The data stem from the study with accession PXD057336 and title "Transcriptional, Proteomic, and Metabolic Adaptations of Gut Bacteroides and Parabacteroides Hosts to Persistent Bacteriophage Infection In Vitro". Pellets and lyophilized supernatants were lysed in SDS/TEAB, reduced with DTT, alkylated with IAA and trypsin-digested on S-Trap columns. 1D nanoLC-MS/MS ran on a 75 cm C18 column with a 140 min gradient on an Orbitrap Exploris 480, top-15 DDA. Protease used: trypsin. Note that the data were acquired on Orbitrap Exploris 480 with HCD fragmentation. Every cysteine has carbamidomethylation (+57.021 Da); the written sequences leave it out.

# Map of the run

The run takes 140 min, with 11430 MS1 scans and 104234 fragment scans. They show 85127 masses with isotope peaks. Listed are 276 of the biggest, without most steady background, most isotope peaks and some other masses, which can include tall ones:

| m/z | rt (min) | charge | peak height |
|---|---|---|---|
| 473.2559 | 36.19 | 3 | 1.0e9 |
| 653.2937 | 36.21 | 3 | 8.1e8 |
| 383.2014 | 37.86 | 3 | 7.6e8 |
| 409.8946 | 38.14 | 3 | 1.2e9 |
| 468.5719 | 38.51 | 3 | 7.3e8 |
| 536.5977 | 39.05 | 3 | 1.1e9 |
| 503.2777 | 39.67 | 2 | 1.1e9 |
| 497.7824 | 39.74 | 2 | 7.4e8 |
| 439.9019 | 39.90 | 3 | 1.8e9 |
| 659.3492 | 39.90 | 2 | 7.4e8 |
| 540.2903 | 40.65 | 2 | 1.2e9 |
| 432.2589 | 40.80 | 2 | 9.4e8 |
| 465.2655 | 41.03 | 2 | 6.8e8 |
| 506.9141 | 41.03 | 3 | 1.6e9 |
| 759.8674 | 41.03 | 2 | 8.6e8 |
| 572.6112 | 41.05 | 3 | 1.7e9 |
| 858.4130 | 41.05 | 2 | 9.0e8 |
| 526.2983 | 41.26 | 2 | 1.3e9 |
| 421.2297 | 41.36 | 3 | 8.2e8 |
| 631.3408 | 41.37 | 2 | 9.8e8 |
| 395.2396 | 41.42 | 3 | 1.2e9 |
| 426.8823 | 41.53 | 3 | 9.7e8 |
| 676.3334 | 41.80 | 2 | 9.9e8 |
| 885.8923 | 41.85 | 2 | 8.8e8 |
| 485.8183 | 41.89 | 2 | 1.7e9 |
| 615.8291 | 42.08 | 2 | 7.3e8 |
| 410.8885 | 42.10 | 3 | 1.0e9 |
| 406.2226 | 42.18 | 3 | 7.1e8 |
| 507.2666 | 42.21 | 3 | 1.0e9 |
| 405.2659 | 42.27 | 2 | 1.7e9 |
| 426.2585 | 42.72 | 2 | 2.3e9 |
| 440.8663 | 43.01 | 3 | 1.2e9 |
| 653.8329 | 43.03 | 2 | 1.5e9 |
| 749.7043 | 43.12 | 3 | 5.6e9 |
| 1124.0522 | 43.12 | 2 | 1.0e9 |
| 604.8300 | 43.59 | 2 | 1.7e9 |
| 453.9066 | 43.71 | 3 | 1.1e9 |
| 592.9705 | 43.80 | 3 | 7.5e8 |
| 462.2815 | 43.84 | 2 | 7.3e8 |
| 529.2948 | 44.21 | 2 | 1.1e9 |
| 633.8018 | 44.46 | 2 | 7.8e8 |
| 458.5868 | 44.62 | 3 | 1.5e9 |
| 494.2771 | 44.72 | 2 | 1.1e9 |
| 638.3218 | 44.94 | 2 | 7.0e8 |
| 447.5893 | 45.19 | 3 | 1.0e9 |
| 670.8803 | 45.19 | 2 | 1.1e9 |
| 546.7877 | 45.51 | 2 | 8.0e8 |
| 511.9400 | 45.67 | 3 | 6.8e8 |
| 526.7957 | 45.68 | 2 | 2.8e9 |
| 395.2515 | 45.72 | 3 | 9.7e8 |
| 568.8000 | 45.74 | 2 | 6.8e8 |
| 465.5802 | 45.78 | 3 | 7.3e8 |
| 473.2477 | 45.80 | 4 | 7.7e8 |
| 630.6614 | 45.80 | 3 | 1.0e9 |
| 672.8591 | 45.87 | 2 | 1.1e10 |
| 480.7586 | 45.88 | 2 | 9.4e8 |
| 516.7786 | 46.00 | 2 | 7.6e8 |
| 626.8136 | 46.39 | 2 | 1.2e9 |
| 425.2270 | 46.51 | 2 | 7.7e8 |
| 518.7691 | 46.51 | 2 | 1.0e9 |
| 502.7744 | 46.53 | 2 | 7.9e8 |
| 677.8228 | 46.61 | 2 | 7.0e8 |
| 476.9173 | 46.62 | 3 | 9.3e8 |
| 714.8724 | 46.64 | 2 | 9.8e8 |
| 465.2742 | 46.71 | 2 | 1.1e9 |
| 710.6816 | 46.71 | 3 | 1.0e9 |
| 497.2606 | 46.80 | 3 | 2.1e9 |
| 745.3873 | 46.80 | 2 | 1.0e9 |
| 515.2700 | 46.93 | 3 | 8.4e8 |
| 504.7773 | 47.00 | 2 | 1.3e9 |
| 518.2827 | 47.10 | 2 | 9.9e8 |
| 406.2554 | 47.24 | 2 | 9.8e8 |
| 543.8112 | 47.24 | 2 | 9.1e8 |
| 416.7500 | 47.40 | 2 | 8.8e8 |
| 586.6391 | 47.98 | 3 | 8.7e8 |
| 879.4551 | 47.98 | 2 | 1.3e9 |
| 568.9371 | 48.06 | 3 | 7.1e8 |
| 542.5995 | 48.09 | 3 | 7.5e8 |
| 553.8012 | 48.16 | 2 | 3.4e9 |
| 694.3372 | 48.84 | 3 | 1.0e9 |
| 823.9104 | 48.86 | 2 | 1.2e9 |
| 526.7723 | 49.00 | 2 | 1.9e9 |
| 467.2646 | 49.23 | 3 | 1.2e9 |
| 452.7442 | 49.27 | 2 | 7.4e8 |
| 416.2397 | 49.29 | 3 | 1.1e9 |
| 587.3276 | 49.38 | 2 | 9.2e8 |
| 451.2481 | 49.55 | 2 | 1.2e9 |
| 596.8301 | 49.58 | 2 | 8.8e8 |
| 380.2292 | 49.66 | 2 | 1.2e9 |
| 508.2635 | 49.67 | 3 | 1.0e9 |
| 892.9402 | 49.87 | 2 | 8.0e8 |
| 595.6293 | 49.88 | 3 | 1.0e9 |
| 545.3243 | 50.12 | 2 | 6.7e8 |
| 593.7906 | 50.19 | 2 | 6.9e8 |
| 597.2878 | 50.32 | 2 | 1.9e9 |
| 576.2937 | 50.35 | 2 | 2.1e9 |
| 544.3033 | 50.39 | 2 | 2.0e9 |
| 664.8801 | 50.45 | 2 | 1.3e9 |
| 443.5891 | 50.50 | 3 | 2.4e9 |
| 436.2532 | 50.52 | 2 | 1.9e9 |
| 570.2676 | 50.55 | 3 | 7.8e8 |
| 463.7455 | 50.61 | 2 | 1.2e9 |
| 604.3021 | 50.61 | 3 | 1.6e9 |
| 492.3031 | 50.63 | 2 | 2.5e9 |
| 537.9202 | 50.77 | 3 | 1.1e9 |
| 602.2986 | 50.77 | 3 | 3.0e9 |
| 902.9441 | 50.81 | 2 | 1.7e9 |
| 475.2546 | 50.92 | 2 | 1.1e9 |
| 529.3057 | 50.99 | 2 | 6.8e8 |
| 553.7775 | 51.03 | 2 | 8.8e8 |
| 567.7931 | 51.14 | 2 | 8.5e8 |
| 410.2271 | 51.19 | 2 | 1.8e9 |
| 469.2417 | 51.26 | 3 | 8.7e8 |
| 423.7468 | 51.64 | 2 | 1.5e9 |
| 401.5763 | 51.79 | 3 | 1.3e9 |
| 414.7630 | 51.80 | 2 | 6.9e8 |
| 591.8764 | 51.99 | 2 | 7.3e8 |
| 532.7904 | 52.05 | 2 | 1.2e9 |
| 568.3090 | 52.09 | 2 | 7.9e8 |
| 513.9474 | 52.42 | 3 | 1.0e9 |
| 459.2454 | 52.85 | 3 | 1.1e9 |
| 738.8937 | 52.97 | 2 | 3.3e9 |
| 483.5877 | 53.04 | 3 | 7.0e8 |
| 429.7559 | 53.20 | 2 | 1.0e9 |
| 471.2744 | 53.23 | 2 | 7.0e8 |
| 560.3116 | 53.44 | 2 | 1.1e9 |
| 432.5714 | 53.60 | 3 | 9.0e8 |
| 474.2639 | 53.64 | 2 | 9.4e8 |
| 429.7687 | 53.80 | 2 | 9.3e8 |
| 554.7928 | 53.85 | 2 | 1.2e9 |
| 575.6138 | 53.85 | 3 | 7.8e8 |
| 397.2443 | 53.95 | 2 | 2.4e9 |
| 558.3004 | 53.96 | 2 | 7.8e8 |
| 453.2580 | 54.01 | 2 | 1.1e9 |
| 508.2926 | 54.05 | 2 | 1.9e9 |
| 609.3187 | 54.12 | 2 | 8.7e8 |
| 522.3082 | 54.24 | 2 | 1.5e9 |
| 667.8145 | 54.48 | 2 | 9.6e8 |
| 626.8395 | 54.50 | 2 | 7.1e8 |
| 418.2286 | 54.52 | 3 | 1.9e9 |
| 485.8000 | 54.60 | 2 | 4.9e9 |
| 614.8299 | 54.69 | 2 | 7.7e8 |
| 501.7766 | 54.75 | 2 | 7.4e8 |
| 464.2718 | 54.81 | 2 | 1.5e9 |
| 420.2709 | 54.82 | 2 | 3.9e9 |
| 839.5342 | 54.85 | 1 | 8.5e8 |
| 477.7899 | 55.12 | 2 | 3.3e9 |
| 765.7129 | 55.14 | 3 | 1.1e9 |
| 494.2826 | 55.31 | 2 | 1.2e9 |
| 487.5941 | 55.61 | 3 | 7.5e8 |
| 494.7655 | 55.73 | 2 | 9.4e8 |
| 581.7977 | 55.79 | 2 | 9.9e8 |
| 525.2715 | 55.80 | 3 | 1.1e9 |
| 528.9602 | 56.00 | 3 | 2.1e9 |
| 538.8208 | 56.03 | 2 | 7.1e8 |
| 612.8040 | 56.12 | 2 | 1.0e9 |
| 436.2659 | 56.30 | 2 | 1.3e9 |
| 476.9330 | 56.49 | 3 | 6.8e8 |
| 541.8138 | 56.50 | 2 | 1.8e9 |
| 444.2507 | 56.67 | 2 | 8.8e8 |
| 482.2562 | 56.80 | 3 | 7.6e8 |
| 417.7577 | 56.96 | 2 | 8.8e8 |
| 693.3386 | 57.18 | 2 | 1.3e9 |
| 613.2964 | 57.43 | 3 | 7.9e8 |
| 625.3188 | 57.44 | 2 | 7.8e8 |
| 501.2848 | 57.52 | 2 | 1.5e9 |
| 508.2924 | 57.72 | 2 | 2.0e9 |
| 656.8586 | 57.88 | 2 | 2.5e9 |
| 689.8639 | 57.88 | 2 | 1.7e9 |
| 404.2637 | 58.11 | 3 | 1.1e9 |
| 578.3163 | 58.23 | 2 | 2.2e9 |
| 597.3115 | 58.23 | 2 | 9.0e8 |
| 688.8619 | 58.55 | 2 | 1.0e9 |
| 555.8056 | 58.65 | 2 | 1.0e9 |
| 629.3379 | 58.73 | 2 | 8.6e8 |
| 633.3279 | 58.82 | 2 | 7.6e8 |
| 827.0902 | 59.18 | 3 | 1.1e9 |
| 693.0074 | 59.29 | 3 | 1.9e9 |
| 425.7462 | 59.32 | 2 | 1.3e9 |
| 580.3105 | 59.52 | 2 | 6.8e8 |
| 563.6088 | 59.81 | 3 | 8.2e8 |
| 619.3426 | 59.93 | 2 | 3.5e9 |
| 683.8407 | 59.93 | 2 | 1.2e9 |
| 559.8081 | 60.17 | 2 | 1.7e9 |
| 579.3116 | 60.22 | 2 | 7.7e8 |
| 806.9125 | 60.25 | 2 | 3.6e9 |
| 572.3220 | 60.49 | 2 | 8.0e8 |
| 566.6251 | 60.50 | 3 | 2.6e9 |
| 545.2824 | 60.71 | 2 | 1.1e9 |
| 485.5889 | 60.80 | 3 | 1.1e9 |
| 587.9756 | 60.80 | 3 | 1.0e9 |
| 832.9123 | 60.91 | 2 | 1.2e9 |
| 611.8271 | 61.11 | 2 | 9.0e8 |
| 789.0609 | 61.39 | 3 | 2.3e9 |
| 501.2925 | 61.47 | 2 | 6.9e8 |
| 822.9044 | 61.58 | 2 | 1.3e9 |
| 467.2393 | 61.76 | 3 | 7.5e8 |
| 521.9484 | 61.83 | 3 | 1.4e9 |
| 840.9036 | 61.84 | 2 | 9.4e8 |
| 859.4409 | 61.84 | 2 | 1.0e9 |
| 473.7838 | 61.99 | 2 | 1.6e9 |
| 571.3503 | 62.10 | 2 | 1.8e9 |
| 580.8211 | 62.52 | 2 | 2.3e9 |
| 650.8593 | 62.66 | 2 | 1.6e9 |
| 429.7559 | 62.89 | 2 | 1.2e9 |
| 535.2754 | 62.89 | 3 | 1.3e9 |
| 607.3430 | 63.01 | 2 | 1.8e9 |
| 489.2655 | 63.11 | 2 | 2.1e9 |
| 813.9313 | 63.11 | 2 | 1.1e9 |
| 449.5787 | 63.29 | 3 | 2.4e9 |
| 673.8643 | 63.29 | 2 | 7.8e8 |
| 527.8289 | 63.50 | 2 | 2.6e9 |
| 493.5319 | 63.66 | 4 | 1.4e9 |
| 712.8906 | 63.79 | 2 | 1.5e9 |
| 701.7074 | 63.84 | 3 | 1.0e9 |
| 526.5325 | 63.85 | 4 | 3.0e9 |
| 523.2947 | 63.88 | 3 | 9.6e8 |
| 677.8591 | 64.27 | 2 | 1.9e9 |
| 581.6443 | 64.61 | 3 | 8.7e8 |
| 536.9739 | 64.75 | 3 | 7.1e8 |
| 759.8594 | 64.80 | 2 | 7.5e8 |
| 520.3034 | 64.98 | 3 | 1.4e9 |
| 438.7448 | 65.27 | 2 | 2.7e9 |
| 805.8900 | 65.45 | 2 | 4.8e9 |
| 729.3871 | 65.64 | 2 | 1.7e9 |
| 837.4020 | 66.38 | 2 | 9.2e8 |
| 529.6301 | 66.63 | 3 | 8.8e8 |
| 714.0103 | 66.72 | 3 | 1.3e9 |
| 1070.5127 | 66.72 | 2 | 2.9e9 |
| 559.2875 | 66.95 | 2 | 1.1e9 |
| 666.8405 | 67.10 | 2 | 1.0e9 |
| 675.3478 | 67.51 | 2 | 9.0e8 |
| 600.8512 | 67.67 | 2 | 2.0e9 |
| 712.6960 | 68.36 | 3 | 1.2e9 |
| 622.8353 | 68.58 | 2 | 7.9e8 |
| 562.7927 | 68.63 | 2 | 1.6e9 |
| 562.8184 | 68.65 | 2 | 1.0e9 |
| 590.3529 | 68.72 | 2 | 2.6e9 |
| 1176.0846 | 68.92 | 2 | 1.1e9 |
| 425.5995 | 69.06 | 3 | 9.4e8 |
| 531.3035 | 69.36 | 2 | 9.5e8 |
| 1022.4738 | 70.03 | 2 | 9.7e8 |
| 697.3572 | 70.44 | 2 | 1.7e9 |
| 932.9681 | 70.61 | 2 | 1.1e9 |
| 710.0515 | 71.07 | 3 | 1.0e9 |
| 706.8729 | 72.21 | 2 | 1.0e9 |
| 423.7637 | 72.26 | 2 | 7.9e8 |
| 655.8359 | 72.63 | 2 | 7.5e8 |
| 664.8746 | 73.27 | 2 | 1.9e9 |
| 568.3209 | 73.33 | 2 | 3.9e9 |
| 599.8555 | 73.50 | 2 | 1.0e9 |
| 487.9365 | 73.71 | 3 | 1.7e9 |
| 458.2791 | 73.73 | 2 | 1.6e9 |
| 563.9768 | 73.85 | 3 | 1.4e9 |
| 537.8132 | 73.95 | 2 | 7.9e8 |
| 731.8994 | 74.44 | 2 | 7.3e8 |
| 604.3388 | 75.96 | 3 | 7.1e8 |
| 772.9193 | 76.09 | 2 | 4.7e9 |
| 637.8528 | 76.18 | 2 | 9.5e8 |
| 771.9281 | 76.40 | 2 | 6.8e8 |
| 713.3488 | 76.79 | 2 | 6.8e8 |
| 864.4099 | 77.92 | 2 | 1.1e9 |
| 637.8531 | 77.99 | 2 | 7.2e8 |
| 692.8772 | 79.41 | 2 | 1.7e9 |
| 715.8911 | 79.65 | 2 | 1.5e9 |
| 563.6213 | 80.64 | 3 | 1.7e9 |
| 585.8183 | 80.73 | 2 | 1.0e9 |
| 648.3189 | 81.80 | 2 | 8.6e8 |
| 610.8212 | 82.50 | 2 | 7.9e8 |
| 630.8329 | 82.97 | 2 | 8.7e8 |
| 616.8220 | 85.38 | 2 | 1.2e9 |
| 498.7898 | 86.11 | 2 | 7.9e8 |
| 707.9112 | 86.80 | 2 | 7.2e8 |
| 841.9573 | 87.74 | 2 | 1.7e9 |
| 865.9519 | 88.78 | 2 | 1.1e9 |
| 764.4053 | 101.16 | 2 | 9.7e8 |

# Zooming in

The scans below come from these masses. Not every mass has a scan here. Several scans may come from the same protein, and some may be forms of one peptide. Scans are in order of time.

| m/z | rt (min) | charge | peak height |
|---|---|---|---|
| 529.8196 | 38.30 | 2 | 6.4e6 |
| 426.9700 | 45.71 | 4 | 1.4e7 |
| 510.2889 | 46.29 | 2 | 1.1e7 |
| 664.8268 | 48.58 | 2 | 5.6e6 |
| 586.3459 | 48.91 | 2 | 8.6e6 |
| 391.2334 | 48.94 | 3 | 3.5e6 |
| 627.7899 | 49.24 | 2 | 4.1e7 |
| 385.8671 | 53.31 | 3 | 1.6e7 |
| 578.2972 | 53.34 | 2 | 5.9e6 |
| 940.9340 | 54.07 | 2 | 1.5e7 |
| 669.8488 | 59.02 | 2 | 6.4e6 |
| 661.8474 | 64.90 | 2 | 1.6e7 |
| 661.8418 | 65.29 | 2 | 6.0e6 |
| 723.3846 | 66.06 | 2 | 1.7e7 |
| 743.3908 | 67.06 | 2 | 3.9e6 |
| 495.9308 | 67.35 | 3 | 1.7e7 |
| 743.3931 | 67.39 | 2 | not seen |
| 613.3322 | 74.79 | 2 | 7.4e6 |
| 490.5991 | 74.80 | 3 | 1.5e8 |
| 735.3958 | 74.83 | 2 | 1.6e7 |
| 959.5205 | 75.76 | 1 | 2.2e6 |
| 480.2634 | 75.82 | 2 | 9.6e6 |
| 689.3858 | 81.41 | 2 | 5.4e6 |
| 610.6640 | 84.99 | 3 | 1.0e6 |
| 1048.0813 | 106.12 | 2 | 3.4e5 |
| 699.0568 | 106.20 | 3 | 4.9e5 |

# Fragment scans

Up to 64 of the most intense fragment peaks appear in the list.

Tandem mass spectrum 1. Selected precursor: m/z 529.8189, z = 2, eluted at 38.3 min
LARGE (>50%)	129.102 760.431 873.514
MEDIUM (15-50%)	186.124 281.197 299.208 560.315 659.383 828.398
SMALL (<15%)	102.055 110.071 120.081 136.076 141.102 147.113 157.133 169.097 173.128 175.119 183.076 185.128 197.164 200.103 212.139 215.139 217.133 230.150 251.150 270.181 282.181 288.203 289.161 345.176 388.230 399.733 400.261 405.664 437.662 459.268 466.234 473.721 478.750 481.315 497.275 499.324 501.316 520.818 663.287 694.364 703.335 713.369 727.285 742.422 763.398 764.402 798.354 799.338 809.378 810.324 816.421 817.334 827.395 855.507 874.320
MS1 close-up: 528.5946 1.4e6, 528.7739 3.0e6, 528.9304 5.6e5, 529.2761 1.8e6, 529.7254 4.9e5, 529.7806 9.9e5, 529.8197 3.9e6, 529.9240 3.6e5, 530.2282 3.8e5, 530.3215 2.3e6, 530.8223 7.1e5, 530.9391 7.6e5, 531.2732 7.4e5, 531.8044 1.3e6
What each peak is: 169.097 (b2-NH3); 175.119 (y1); 186.124 (b2); 215.139 (int(LT)); 281.197 (b3-H2O); 282.181 (b3-NH3); 289.161 (y2); 299.208 (b3); 388.230 (y3); 459.268 (y4); 481.315 (b5-H2O); 499.324 (b5); 520.818 (parent-H2O++); 560.315 (y5); 659.383 (y6); 742.422 (y7-H2O); 760.431 (y7); 855.507 (y8-H2O); 873.514 (y8)
Likeliest peptide: GKLTVTAVNR (confidence 75%); alternatively GKITVTAVNR (confidence 25%)

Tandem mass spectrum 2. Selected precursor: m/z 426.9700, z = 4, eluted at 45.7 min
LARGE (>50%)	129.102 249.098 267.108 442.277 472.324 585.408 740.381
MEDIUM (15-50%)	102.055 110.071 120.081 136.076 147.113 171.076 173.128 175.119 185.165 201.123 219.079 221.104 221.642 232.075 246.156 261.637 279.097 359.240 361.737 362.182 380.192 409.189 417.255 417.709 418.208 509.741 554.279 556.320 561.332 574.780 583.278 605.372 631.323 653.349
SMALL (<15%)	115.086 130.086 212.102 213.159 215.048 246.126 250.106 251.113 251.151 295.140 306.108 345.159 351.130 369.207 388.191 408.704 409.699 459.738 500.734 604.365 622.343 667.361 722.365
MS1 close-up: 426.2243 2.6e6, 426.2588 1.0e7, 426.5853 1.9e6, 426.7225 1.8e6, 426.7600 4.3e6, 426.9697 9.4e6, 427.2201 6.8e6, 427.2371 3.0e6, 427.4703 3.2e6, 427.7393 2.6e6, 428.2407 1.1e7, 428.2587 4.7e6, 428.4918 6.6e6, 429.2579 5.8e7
What each peak is: 102.055 (imm. E); 110.071 (imm. H); 175.119 (y1); 232.075 (b2); 345.159 (b3); 459.738 (y8++); 554.279 (y5); 574.780 (y10++); 631.323 (y11++); 667.361 (y6)
Likeliest peptide: ACLVITENHLNAGHR (confidence 90%)
Looks chimeric with: EHILLAR (2+, m/z 426.26): 246.156 (y2); 267.108 (b2); 359.240 (y3); 380.192 (b3); 472.324 (y4); 585.408 (y5)

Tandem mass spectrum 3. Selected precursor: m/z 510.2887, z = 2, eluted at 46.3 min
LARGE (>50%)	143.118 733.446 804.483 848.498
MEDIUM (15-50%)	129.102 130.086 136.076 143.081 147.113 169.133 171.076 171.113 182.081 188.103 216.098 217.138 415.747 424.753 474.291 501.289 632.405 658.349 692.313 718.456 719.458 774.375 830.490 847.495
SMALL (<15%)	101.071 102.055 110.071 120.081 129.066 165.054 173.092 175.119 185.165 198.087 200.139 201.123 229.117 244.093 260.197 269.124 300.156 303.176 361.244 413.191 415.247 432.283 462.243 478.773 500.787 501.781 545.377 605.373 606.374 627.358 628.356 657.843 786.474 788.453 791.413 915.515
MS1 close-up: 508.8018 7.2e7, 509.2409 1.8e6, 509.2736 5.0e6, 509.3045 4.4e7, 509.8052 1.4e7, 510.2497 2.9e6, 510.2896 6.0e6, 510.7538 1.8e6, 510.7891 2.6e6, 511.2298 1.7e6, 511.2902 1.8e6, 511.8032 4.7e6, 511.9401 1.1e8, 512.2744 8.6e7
What each peak is: 129.102 (y1-H2O); 130.086 (y1-NH3); 147.113 (y1); 188.103 (a2); 198.087 (b2-H2O); 216.098 (b2); 260.197 (y2); 269.124 (b3-H2O); 361.244 (y3); 432.283 (y4); 501.289 (parent-H2O++); 501.781 (parent-NH3++); 632.405 (y6); 733.446 (y7); 786.474 (y8-H2O); 804.483 (y8)
Likeliest peptide: NTATSLATIK (confidence 99%)

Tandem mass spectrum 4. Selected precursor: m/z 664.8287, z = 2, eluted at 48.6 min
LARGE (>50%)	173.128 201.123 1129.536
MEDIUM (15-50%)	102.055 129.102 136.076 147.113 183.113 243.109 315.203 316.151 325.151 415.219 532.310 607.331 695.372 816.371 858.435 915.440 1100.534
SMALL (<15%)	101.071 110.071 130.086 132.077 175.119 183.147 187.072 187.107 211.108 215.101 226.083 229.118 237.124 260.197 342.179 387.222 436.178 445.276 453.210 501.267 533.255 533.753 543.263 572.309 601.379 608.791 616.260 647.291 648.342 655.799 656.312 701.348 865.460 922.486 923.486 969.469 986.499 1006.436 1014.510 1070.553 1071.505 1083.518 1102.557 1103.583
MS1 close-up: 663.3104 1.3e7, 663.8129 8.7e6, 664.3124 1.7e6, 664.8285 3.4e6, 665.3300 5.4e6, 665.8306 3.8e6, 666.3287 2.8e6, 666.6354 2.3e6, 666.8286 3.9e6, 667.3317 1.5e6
What each peak is: 101.071 (imm. Q); 102.055 (a1); 129.102 (y1-H2O); 130.086 (y1-NH3); 136.076 (imm. Y); 147.113 (y1); 201.123 (a2); 211.108 (b2-H2O); 229.118 (b2); 260.197 (y2); 325.151 (b3-H2O); 342.179 (int(VNQ)); 445.276 (y4); 453.210 (b4-H2O); 532.310 (y5); 656.312 (parent-NH3++); 695.372 (y6); 858.435 (y7); 969.469 (y8-NH3); 986.499 (y8); 1083.518 (y9-NH3); 1100.534 (y9)
Likeliest peptide: EVNQYYSGQLK (confidence 99%)
Looks chimeric with: TVDVVDEAGEPAK (2+, m/z 665.33): 315.203 (y3); 316.151 (b3); 415.219 (b4); 501.267 (y5); 701.348 (y7); 816.371 (y8); 915.440 (y9); 1014.510 (y10); 1129.536 (y11)

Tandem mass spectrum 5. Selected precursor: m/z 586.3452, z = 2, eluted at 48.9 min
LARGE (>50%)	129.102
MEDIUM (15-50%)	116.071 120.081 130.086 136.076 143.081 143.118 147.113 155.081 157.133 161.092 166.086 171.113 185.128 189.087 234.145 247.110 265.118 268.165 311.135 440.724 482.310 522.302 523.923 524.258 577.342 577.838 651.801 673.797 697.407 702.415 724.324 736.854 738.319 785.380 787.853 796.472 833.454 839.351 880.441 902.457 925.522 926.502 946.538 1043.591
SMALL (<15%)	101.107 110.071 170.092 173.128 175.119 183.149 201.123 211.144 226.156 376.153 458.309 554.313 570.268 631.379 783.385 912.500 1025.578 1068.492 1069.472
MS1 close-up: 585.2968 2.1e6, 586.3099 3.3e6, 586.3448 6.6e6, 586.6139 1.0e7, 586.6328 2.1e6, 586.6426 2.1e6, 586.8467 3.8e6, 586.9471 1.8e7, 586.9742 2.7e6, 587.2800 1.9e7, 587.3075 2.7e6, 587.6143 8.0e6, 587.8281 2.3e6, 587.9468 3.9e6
What each peak is: 101.107 (a1); 129.102 (y1-H2O); 130.086 (y1-NH3); 147.113 (y1); 226.156 (b2); 522.302 (y11++); 577.342 (parent-H2O++); 577.838 (parent-NH3++); 631.379 (y7); 702.415 (y8); 833.454 (y9); 912.500 (b10); 946.538 (y10); 1025.578 (b11); 1043.591 (y11)
Likeliest peptide: KPLMAGAVSGLK (confidence 99%)

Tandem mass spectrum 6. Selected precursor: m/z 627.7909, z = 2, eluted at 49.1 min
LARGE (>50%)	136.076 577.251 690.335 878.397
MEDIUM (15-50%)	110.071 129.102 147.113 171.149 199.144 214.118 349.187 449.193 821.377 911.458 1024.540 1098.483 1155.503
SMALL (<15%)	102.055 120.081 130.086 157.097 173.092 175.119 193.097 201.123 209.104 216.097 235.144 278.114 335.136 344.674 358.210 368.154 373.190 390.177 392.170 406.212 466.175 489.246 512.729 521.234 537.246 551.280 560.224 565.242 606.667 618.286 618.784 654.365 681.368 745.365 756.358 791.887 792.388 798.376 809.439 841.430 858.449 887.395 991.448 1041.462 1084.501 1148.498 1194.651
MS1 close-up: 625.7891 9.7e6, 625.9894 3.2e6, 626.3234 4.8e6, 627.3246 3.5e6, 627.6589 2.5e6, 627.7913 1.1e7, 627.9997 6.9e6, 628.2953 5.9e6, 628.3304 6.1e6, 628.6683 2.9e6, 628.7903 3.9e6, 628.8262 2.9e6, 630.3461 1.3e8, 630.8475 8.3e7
What each peak is: 129.102 (a2); 136.076 (imm. Y); 157.097 (b2); 175.119 (y1); 214.118 (b3); 278.114 (int(GGY)); 335.136 (int(GGYG)); 373.190 (int(MIQ)); 392.170 (y3); 449.193 (y4); 521.234 (y9++); 537.246 (a6); 560.224 (y5-NH3); 565.242 (b6); 577.251 (y5); 618.784 (parent-H2O++); 690.335 (y6); 821.377 (y7); 878.397 (y8); 1041.462 (y9); 1098.483 (y10); 1155.503 (y11)
Likeliest peptide: VGGYGMIQGGCR (confidence 99%)
Looks chimeric with: AENERPTLIIGHTVM(ox)GK (3+, m/z 628.00): 147.113 (y1); 745.365 (y7); 798.376 (b7); 858.449 (y8); 911.458 (b8); 1024.540 (b9); 1194.651 (b11)

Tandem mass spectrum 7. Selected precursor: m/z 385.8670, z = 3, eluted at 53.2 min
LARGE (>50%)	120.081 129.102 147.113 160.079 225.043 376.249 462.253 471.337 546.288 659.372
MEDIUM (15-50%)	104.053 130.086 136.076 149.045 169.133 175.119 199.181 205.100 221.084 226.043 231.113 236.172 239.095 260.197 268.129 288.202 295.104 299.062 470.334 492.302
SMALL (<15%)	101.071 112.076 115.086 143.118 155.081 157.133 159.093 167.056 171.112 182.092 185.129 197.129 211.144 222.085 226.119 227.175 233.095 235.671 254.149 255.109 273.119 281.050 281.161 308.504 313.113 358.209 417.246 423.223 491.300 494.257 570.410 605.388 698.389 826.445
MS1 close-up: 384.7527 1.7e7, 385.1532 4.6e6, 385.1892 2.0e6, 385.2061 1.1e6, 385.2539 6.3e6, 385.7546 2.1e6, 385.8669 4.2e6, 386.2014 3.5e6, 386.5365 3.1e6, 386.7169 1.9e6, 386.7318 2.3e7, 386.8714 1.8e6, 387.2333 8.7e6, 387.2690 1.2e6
What each peak is: 101.071 (imm. Q); 104.053 (imm. M); 120.081 (imm. F); 129.102 (y1-H2O); 130.086 (y1-NH3); 147.113 (y1); 205.100 (a2); 233.095 (b2); 308.504 (y7+++); 462.253 (y7++); 698.389 (y5); 826.445 (y6)
Likeliest peptide: MTPQEFFKK (confidence 99%)

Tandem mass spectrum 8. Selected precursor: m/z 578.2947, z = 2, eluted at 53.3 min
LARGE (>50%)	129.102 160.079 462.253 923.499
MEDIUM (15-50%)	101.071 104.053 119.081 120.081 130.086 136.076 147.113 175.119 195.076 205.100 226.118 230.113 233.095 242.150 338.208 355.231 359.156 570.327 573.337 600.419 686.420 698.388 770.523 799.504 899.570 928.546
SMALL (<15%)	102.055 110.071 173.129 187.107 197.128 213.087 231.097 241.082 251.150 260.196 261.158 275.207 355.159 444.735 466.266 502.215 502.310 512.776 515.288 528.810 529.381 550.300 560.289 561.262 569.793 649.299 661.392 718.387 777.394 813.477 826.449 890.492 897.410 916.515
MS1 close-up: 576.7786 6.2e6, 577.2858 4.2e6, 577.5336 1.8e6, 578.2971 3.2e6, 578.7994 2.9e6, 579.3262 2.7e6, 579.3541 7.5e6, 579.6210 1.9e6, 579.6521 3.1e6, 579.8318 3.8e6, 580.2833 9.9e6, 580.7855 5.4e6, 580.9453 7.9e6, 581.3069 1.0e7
Same neutral mass as scan 7, in a different charge state and at about the same time. The peaks in common include that scan's b2, y1, y5, y6 and y7++.
What each peak is: 101.071 (imm. Q); 102.055 (imm. E); 104.053 (imm. M); 120.081 (imm. F); 129.102 (y1-H2O); 130.086 (y1-NH3); 147.113 (y1); 205.100 (a2); 233.095 (b2); 275.207 (y2); 355.159 (int(PQE)); 462.253 (y7++); 512.776 (y8++); 649.299 (int(PQEFF)); 698.388 (y5); 777.394 (int(PQEFFK)); 826.449 (y6); 923.499 (y7)
Likeliest peptide: MTPQEFFKK (confidence 99%)

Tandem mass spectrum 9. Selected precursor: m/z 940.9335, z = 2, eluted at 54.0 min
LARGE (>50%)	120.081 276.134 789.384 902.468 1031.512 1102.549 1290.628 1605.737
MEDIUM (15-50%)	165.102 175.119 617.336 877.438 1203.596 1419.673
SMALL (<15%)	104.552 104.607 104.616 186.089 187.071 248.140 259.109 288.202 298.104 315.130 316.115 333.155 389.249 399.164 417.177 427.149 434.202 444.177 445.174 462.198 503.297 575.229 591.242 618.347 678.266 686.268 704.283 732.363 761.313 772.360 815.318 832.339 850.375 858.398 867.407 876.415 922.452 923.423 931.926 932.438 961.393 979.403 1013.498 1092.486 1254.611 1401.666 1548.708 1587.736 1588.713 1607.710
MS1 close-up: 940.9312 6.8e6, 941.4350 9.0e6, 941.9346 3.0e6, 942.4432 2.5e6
What each peak is: 120.081 (imm. F); 175.119 (y1); 186.089 (int(QG)); 187.071 (int(GE)); 248.140 (a2); 259.109 (b2-NH3); 276.134 (b2); 288.202 (y2); 298.104 (int(GEE-H2O)); 315.130 (int(QGE)); 316.115 (int(GEE)); 333.155 (b3); 389.249 (y3); 434.202 (a4); 445.174 (b4-NH3); 462.198 (b4); 503.297 (y4); 591.242 (b5); 617.336 (y5); 678.266 (b6); 732.363 (y6); 761.313 (b7-H2O); 772.360 (y7-NH3); 789.384 (y7); 832.339 (b8-H2O); 858.398 (y16-H2O++); 867.407 (y16++); 902.468 (y8); 931.926 (parent-H2O++); 961.393 (b9-H2O); 979.403 (b9); 1013.498 (y9-H2O); 1031.512 (y9); 1092.486 (b10); 1102.549 (y10); 1203.596 (y11); 1290.628 (y12); 1401.666 (y13-H2O); 1419.673 (y13); 1548.708 (y14); 1587.736 (y15-H2O); 1588.713 (y15-NH3); 1605.737 (y15)
Likeliest peptide: FQGEESTAEIGDNNTIR (confidence 99%)

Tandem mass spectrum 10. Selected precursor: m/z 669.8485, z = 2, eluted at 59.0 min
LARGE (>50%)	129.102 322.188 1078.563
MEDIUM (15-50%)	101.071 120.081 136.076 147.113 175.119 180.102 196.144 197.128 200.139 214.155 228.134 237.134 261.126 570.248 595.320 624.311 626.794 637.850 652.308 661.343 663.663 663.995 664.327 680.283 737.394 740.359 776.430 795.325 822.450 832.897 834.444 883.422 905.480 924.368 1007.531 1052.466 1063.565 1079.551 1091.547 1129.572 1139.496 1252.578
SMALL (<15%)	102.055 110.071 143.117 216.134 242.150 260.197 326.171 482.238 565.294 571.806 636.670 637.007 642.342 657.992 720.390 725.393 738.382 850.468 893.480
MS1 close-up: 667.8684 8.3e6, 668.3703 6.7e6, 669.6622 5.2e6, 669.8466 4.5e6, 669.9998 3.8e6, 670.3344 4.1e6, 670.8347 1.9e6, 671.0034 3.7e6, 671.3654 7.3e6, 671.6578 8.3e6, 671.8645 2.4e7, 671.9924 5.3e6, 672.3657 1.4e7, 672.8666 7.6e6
What each peak is: 136.076 (imm. Y); 175.119 (y1); 197.128 (b2-CH4SO); 261.126 (b2); 482.238 (y4); 595.320 (y5); 637.850 (parent-CH4SO++); 661.343 (parent-NH3++); 822.450 (y7); 893.480 (y8); 1007.531 (y9); 1078.563 (y10)
Likeliest peptide: IM(ox)ANANILYGSR (confidence 90%)

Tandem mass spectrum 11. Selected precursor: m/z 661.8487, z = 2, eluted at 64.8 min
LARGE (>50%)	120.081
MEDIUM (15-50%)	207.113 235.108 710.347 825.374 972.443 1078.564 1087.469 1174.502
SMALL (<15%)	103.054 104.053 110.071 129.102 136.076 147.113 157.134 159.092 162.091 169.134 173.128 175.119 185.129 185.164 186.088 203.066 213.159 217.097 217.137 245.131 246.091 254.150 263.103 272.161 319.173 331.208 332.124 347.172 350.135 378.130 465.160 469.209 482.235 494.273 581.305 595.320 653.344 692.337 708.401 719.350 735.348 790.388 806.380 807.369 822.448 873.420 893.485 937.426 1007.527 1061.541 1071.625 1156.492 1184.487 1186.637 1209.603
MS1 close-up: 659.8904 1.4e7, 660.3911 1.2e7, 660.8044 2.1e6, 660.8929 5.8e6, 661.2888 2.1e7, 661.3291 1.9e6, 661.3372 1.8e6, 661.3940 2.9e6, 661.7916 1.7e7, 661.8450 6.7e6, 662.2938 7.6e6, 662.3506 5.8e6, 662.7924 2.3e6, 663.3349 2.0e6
Compared with scan 10, the neutral mass is about 16.00 Da lighter. Recurring here: that scan's y1, y4, y5, y7, y8, y9 and y10. Shifted by that mass: that scan's b2 to 245.131.
What each peak is: 104.053 (imm. M); 136.076 (imm. Y); 175.119 (y1); 217.137 (a2); 245.131 (b2); 319.173 (y3); 482.235 (y4); 595.320 (y5); 708.401 (y6); 822.448 (y7); 893.485 (y8); 1007.527 (y9); 1061.541 (b10); 1078.564 (y10); 1209.603 (y11)
Likeliest peptide: IMANANILYGSR (confidence 99%)
Looks chimeric with: FSDFDESYGVR (2+, m/z 661.29): 235.108 (b2); 331.208 (y3); 350.135 (b3); 494.273 (y4); 581.305 (y5); 710.347 (y6); 825.374 (y7); 972.443 (y8); 1087.469 (y9); 1174.502 (y10)

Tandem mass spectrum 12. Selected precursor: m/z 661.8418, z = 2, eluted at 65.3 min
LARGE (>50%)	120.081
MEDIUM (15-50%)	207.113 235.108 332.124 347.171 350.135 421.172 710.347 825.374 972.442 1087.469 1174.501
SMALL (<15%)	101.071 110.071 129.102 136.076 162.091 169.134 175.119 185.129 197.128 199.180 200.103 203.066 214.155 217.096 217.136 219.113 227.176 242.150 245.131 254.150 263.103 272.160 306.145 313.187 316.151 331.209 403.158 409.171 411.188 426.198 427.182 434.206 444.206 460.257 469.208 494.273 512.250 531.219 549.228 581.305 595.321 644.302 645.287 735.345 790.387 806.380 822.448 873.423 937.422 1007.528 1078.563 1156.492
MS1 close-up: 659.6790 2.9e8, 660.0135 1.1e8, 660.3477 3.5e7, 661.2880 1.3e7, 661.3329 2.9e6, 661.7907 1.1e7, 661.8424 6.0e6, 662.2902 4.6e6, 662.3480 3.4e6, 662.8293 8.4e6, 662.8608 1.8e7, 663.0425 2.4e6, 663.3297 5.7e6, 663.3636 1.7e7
The same precursor as scan 11 and at about the same time. Shared peaks include that scan's b2, y1, y5, y7, y9 and y10.
What each peak is: 136.076 (imm. Y); 175.119 (y1); 217.136 (a2); 245.131 (b2); 595.321 (y5); 822.448 (y7); 1007.528 (y9); 1078.563 (y10)
Likeliest peptide: IMANANILYGSR (confidence 90%)
Looks chimeric with: FSDFDESYGVR (2+, m/z 661.29): 235.108 (b2); 331.209 (y3); 350.135 (b3); 494.273 (y4); 581.305 (y5); 710.347 (y6); 825.374 (y7); 972.442 (y8); 1087.469 (y9); 1174.501 (y10)

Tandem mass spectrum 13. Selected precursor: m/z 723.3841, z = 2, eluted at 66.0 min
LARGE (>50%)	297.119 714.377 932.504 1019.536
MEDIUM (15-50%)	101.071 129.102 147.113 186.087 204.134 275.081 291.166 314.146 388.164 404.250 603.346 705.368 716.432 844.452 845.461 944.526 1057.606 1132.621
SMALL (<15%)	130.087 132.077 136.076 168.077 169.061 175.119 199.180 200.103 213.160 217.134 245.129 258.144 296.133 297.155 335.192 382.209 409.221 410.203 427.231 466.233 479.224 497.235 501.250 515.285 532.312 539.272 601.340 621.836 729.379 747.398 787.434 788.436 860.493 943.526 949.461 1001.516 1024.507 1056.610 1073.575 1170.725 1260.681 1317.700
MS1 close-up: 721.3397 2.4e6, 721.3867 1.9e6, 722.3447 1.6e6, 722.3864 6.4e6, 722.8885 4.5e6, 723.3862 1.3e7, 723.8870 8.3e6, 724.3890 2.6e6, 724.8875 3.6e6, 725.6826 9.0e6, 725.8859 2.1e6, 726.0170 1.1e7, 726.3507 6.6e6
What each peak is: 101.071 (a1); 129.102 (y1-H2O); 130.087 (y1-NH3); 147.113 (y1); 168.077 (b2-H2O); 169.061 (b2-NH3); 186.087 (b2); 200.103 (int(AQ)); 204.134 (y2); 258.144 (int(LSG)); 291.166 (y3); 296.133 (b3-H2O); 297.119 (b3-NH3); 314.146 (b3); 404.250 (y4); 409.221 (b4-H2O); 410.203 (b4-NH3); 427.231 (b4); 497.235 (b5-NH3); 515.285 (y5-NH3); 532.312 (y5); 603.346 (y6); 621.836 (y12-H2O++); 714.377 (parent-H2O++); 716.432 (y7); 932.504 (y9); 1001.516 (y10-H2O); 1019.536 (y10); 1024.507 (b10-H2O); 1132.621 (y11); 1260.681 (y12); 1317.700 (y13)
Likeliest peptide: QGQLSSELAQLSGK (confidence 99%)

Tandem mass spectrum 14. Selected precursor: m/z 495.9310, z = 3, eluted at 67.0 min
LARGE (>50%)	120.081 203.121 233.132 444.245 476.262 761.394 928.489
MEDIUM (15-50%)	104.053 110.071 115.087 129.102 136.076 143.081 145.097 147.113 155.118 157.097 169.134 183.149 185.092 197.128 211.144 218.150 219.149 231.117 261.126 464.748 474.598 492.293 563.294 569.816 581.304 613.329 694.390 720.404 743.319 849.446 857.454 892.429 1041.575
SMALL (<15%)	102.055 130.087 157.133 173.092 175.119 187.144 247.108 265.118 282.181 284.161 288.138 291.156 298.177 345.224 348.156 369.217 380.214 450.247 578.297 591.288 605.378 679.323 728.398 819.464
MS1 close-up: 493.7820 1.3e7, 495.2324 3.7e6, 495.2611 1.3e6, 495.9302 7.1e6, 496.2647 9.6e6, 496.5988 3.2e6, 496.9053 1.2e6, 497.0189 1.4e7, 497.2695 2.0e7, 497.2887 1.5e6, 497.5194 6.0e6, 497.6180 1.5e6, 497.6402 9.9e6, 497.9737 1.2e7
What each peak is: 102.055 (imm. E); 104.053 (imm. M); 110.071 (imm. H); 129.102 (y1-H2O); 130.087 (y1-NH3); 136.076 (imm. Y); 147.113 (y1); 197.128 (b2-CH4SO); 218.150 (y2); 233.132 (a2); 261.126 (b2); 282.181 (int(PLA)); 284.161 (b3-CH4SO); 291.156 (y5++); 298.177 (int(ISP)); 348.156 (b3); 380.214 (y10+++); 444.245 (y4); 464.748 (y8++); 474.598 (parent-CH4SO+++); 563.294 (y5-H2O); 569.816 (y10++); 581.304 (y5); 613.329 (y11++); 694.390 (y6); 728.398 (b7-CH4SO); 857.454 (y7); 928.489 (y8); 1041.575 (y9)
Likeliest peptide: M(ox)ISPLAYIHPEAK (confidence 99%)
Looks chimeric with: AAEDLFIGR (2+, m/z 496.26): 143.081 (b2); 175.119 (y1); 345.224 (y3); 492.293 (y4); 605.378 (y5); 720.404 (y6); 849.446 (y7)

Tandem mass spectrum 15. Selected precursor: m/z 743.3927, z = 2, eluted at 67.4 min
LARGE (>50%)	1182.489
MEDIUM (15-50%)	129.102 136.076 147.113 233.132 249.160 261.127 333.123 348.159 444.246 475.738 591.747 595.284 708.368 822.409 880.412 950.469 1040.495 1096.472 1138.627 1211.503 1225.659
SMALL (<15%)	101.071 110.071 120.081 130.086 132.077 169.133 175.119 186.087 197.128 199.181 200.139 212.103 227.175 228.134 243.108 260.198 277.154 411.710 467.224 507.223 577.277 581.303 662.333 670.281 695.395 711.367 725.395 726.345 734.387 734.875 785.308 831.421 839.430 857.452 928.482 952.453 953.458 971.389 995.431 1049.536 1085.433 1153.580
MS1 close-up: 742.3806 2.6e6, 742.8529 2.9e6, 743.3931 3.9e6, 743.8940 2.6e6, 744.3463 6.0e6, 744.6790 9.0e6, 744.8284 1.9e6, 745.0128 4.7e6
The same neutral mass as scan 14, at another charge and at about the same time. Recurring here: that scan's b2, b3, y1, y4, y5, y7 and y8.
What each peak is: 110.071 (imm. H); 129.102 (y1-H2O); 130.086 (y1-NH3); 136.076 (imm. Y); 147.113 (y1); 197.128 (b2-CH4SO); 200.139 (y2-H2O); 233.132 (a2); 261.127 (b2); 348.159 (b3); 444.246 (y4); 581.303 (y5); 734.387 (parent-H2O++); 734.875 (parent-NH3++); 857.452 (y7); 928.482 (y8); 1138.627 (y10); 1225.659 (y11)
Likeliest peptide: M(ox)ISPLAYIHPEAK (confidence 99%)
Looks chimeric with: HLESQLNQVPNWDYCAEK (3+, m/z 744.34): 467.224 (b4); 507.223 (y4); 595.284 (b5); 708.368 (b6); 822.409 (b7); 950.469 (b8); 971.389 (y7); 1049.536 (b9); 1085.433 (y8); 1182.489 (y9)

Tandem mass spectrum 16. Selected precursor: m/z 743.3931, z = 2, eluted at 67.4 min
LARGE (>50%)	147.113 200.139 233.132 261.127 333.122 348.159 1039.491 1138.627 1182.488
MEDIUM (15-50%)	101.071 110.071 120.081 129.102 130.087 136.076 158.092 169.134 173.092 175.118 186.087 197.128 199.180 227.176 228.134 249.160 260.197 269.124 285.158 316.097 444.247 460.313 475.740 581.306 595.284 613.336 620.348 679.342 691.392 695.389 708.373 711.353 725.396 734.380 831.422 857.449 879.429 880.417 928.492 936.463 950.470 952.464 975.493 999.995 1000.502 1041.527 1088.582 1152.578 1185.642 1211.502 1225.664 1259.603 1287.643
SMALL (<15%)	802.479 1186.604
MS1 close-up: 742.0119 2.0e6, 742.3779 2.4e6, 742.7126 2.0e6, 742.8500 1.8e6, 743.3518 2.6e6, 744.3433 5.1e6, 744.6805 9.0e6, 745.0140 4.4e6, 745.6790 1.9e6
The same neutral mass as scan 14, in a different charge state and at about the same time. Shared peaks include scan 14's b2, b3, y1, y4, y5, y7, y8 and y11++.
What each peak is: 110.071 (imm. H); 129.102 (y1-H2O); 130.087 (y1-NH3); 136.076 (imm. Y); 147.113 (y1); 197.128 (b2-CH4SO); 200.139 (y2-H2O); 233.132 (a2); 261.127 (b2); 348.159 (b3); 444.247 (y4); 581.306 (y5); 613.336 (y11++); 695.389 (int(PLAYIH)); 734.380 (parent-H2O++); 857.449 (y7); 928.492 (y8); 1138.627 (y10); 1225.664 (y11)
Likeliest peptide: M(ox)ISPLAYIHPEAK (confidence 99%)
Looks chimeric with: NAM(ox)LSNM(ox)ACSLIK (2+, m/z 742.85): 186.087 (b2); 260.197 (y2); 333.122 (b3); 460.313 (y4); 620.348 (y5); 952.464 (y8); 1039.491 (y9); 1152.578 (y10)

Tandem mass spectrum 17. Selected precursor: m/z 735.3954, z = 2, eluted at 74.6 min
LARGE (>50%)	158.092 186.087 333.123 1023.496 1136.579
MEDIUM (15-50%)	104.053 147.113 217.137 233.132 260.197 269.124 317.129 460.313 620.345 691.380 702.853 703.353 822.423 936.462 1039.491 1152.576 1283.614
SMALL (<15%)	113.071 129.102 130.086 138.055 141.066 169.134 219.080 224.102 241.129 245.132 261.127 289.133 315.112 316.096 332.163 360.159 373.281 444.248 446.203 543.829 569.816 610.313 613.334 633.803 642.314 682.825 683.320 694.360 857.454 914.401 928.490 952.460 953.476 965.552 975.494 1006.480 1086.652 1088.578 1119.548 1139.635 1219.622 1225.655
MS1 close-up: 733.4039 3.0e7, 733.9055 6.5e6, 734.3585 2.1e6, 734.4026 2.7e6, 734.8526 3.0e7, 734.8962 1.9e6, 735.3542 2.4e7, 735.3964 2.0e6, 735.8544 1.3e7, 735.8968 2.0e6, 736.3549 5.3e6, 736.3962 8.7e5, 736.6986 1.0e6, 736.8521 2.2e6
Compared with scan 15, this peptide measures about 15.99 Da lighter. Shared peaks include that scan's y1, y4, y7, y8 and y11. Moved by the same mass: that scan's b2 to 245.132, b3 to 332.163.
What each peak is: 104.053 (imm. M); 129.102 (y1-H2O); 130.086 (y1-NH3); 147.113 (y1); 217.137 (a2); 245.132 (b2); 332.163 (b3); 444.248 (y4); 569.816 (y10++); 613.334 (b6); 857.454 (y7); 928.490 (y8); 1225.655 (y11)
Likeliest peptide: MISPLAYIHPEAK (confidence 99%)
Looks chimeric with: NAM(ox)LSNMACSLIK (2+, m/z 734.85): 186.087 (b2); 260.197 (y2); 333.123 (b3); 373.281 (y3); 460.313 (y4); 620.345 (y5); 691.380 (y6); 822.423 (y7); 936.462 (y8); 1023.496 (y9); 1136.579 (y10); 1283.614 (y11)

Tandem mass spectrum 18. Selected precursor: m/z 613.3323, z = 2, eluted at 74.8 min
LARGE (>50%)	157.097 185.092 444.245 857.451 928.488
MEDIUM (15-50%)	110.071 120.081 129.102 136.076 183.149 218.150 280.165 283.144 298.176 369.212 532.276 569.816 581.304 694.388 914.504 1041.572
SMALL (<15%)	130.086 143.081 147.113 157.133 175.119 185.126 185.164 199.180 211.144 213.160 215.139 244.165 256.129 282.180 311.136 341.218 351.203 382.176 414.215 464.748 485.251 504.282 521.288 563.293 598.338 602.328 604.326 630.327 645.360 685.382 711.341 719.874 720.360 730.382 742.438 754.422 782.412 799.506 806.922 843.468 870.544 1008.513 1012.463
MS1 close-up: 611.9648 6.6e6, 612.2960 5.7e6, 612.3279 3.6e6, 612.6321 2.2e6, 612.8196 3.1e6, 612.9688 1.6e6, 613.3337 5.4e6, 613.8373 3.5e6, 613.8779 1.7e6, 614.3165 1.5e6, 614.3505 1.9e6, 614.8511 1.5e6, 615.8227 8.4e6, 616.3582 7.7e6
Relative to scan 17, the neutral mass is about 244.13 Da lighter. Recurring here: scan 17's y1, y4, y7, y8 and y10++. Shifted by that mass: scan 17's b6 to 369.212 (b4 here).
What each peak is: 110.071 (imm. H); 129.102 (y1-H2O); 130.086 (y1-NH3); 136.076 (imm. Y); 147.113 (y1); 157.097 (a2); 183.149 (int(PL-CO)); 185.092 (b2); 211.144 (int(PL)); 218.150 (y2); 280.165 (b3-H2O); 282.180 (int(PLA)); 298.176 (b3); 341.218 (a4); 351.203 (b4-H2O); 369.212 (b4); 414.215 (int(YIH)); 444.245 (y4); 464.748 (y8++); 485.251 (int(AYIH)); 504.282 (a5); 521.288 (y9++); 532.276 (b5); 563.293 (y5-H2O); 569.816 (y10++); 581.304 (y5); 604.326 (parent-H2O++); 645.360 (b6); 694.388 (y6); 754.422 (a7); 782.412 (b7); 857.451 (y7); 928.488 (y8); 1008.513 (b9); 1041.572 (y9)
Likeliest peptide: SPLAYIHPEAK (confidence 99%)

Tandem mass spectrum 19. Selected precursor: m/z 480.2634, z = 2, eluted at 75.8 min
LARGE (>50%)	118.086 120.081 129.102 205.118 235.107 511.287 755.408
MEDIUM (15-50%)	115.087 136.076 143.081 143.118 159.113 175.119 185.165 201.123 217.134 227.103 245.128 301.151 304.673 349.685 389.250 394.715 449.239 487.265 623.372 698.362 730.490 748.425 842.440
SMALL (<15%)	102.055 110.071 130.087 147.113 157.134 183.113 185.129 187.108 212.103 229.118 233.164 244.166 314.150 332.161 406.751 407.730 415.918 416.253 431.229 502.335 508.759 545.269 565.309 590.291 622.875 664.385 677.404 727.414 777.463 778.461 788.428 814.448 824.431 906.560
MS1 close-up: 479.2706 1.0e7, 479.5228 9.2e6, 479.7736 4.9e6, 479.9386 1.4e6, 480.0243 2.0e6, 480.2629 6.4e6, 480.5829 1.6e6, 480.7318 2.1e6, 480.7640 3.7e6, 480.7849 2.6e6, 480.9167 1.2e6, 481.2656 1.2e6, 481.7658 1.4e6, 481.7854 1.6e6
What each peak is: 118.086 (y1); 120.081 (imm. F); 187.108 (y2-H2O); 205.118 (y2); 301.151 (b3); 304.673 (b6++); 314.150 (int(PFS-H2O)); 332.161 (int(PFS)); 431.229 (y4-H2O); 449.239 (y4); 511.287 (b5); 727.414 (a7); 755.408 (b7); 814.448 (a8); 824.431 (b8-H2O); 842.440 (b8)
Likeliest peptide: KGDPLPFSV (confidence 99%)

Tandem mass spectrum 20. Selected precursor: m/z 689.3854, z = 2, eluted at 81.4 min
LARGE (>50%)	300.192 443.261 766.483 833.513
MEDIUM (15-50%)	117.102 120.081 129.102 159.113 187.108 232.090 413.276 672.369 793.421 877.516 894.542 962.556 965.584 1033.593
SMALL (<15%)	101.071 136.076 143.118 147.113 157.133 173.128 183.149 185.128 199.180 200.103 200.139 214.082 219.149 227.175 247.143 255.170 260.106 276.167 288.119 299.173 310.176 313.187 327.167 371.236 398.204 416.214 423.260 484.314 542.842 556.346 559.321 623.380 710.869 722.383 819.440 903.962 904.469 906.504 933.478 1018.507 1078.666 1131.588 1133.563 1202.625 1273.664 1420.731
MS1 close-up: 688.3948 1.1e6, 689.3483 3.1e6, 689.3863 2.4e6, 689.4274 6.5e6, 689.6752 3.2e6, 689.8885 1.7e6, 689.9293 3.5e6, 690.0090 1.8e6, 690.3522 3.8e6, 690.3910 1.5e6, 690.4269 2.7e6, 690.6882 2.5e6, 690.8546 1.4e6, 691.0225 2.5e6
What each peak is: 129.102 (y1-H2O); 136.076 (imm. Y); 147.113 (y1); 214.082 (b3-H2O); 232.090 (b3); 310.176 (y2); 327.167 (b4-H2O); 398.204 (b5-H2O); 416.214 (b5); 423.260 (y3); 623.380 (y5); 833.513 (y7); 962.556 (y8); 1033.593 (y9)
Likeliest peptide: SGSLAEPISIIYK (confidence 99%)
Looks chimeric with: SVLIAQPILPGAAK (2+, m/z 689.43): 187.108 (b2); 300.192 (b3); 413.276 (b4); 443.261 (y5); 484.314 (b5); 556.346 (y6); 766.483 (y8); 894.542 (y9); 965.584 (y10); 1078.666 (y11)

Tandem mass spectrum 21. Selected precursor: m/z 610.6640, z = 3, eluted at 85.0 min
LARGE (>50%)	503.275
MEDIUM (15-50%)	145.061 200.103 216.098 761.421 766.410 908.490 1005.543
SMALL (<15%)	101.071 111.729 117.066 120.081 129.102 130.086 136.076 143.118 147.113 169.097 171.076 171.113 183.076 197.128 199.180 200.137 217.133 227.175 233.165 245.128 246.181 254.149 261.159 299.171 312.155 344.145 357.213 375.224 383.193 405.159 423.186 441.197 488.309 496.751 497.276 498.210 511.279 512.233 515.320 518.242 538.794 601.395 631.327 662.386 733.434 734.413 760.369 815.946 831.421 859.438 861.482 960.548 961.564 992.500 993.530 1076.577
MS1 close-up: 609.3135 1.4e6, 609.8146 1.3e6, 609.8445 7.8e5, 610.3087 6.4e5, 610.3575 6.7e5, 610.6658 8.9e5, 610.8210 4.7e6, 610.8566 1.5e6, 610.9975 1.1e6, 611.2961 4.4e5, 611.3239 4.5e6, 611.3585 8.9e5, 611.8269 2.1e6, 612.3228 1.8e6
What each peak is: -
Likeliest peptide: no confident match
Several fragments fit a peptide of similar m/z: SGAPFCLLEVK (2+, m/z 610.82): 145.061 (b2); 147.113 (y1); 216.098 (b3); 246.181 (y2); 375.224 (y3); 488.309 (y4); 601.395 (y5); 761.421 (y6); 908.490 (y7); 1005.543 (y8); 1076.577 (y9)

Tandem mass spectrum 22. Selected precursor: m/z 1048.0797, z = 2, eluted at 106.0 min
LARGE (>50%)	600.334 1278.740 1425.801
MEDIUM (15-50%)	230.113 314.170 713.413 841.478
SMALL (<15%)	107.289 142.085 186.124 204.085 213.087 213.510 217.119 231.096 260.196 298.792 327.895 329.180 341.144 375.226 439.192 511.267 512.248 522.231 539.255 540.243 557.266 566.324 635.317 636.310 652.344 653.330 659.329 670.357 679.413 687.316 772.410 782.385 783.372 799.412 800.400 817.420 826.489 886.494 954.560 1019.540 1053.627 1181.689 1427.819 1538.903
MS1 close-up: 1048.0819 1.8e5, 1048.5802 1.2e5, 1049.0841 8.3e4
What each peak is: 260.196 (y2); 329.180 (int(NTI)); 341.144 (int(PQD)); 375.226 (y3); 439.192 (b5-NH3); 539.255 (b6-H2O); 540.243 (b6-NH3); 557.266 (b6); 600.334 (y5); 652.344 (b7-H2O); 653.330 (b7-NH3); 670.357 (b7); 713.413 (y6); 799.412 (b8-H2O); 800.400 (b8-NH3); 817.420 (b8); 841.478 (y8); 954.560 (y9); 1053.627 (y10); 1181.689 (y12); 1278.740 (y13); 1425.801 (y14); 1538.903 (y15)
Likeliest peptide: IGNGNTIFPGAVIGAIPQDLK (confidence 99%)

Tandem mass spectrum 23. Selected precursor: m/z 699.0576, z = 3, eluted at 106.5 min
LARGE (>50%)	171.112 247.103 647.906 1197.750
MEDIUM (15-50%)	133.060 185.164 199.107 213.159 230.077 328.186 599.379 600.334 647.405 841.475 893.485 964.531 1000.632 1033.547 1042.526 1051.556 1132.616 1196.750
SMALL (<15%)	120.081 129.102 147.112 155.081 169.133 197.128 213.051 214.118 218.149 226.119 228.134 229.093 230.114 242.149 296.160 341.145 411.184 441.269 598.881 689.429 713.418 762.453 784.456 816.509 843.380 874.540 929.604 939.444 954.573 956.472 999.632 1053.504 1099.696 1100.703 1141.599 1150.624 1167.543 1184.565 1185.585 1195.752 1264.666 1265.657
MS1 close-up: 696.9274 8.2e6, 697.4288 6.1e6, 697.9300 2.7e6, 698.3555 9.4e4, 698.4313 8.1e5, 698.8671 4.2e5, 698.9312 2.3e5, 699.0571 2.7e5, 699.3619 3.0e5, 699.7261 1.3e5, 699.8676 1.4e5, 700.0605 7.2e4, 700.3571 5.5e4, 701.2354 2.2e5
The same neutral mass as scan 22, in a different charge state and at about the same time. The peaks in common include that scan's y5, y6 and y8.
What each peak is: 120.081 (imm. F); 129.102 (y1-H2O); 147.112 (y1); 171.112 (b2); 600.334 (y5); 713.418 (y6); 784.456 (y7); 841.475 (y8); 1042.526 (b11); 1141.599 (b12)
Likeliest peptide: IGNGNTIFPGAVIGAIPQDLK (confidence 90%)
Looks chimeric with: VLDLIAHMASVNN (2+, m/z 698.87): 133.060 (y1); 213.159 (b2); 247.103 (y2); 328.186 (b3); 441.269 (b4); 762.453 (b7); 843.380 (y8); 893.485 (b8); 964.531 (b9); 1051.556 (b10); 1150.624 (b11); 1184.565 (y11); 1264.666 (b12)

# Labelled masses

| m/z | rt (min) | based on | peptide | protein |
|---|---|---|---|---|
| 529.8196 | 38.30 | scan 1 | GKLTVTAVNR (I or L uncertain) | Mucoidy inhibitor MuiA family protein (A0A6N2U707) |
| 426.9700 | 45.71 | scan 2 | ACLVITENHLNAGHR | Hotdog fold thioesterase (A0AAQ0LTY2) |
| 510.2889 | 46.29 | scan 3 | NTATSLATIK | Mucoidy inhibitor MuiA family protein (A0A6N2U707) |
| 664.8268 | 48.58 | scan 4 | EVNQYYSGQLK | Mucoidy inhibitor MuiA family protein (A0A6N2U707) |
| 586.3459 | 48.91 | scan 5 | KPLMAGAVSGLK | Mucoidy inhibitor MuiA family protein (A0A6N2U707) |
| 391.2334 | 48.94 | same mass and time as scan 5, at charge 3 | KPLMAGAVSGLK | Mucoidy inhibitor MuiA family protein (A0A6N2U707) |
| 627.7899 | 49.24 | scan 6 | VGGYGMIQGGCR | Acyl-ACP--UDP-N-acetylglucosamine O-acyltransferase (A0A412PA98) |
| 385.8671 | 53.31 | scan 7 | MTPQEFFKK | Hotdog fold thioesterase (A0AAQ0LTY2) |
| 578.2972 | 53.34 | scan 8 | MTPQEFFKK | Hotdog fold thioesterase (A0AAQ0LTY2) |
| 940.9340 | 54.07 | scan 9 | FQGEESTAEIGDNNTIR | Acyl-ACP--UDP-N-acetylglucosamine O-acyltransferase (A0A412PA98) |
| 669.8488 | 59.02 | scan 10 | IM(ox)ANANILYGSR | Acyl-ACP--UDP-N-acetylglucosamine O-acyltransferase (A0A412PA98) |
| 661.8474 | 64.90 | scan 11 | IMANANILYGSR | Acyl-ACP--UDP-N-acetylglucosamine O-acyltransferase (A0A412PA98) |
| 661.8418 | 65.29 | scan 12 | IMANANILYGSR | Acyl-ACP--UDP-N-acetylglucosamine O-acyltransferase (A0A412PA98) |
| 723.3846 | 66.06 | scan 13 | QGQLSSELAQLSGK | Mucoidy inhibitor MuiA family protein (A0A6N2U707) |
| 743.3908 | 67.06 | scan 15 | M(ox)ISPLAYIHPEAK | Acyl-ACP--UDP-N-acetylglucosamine O-acyltransferase (A0A412PA98) |
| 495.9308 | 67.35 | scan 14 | M(ox)ISPLAYIHPEAK | Acyl-ACP--UDP-N-acetylglucosamine O-acyltransferase (A0A412PA98) |
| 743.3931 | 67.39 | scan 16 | M(ox)ISPLAYIHPEAK | Acyl-ACP--UDP-N-acetylglucosamine O-acyltransferase (A0A412PA98) |
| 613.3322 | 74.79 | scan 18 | SPLAYIHPEAK | Acyl-ACP--UDP-N-acetylglucosamine O-acyltransferase (A0A412PA98) |
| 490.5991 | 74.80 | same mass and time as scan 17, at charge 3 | MISPLAYIHPEAK | Acyl-ACP--UDP-N-acetylglucosamine O-acyltransferase (A0A412PA98) |
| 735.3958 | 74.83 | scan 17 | MISPLAYIHPEAK | Acyl-ACP--UDP-N-acetylglucosamine O-acyltransferase (A0A412PA98) |
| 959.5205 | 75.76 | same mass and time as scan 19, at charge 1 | KGDPLPFSV | Hotdog fold thioesterase (A0AAQ0LTY2) |
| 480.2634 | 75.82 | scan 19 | KGDPLPFSV | Hotdog fold thioesterase (A0AAQ0LTY2) |
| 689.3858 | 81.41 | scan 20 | SGSLAEPISIIYK | Mucoidy inhibitor MuiA family protein (A0A6N2U707) |
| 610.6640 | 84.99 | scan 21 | not assigned | - |
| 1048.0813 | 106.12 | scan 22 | IGNGNTIFPGAVIGAIPQDLK | Acyl-ACP--UDP-N-acetylglucosamine O-acyltransferase (A0A412PA98) |
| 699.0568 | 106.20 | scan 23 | IGNGNTIFPGAVIGAIPQDLK | Acyl-ACP--UDP-N-acetylglucosamine O-acyltransferase (A0A412PA98) |

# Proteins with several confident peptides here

- Scans 1, 3, 4, 5, 13 and 20: 6 peptides of Mucoidy inhibitor MuiA family protein (BILFYP9_01953, A0A6N2U707, Bacteroides intestinalis). These scans cover residues 77-86, 141-161, 181-194, 235-247 and 390-401 of its 627 residues.
- Scans 2, 7, 8 and 19: 3 peptides of Hotdog fold thioesterase (DWX27_01805, A0AAQ0LTY2, Bacteroides intestinalis). These scans cover residues 1-9, 30-44 and 126-134 of its 134 residues.
- Scans 6, 9, 10, 11, 12, 14, 15, 16, 17, 18, 22 and 23: 6 peptides of Acyl-ACP--UDP-N-acetylglucosamine O-acyltransferase (DWX27_08705, A0A412PA98, Bacteroides intestinalis). These scans cover residues 1-13, 38-87 and 158-169 of its 255 residues.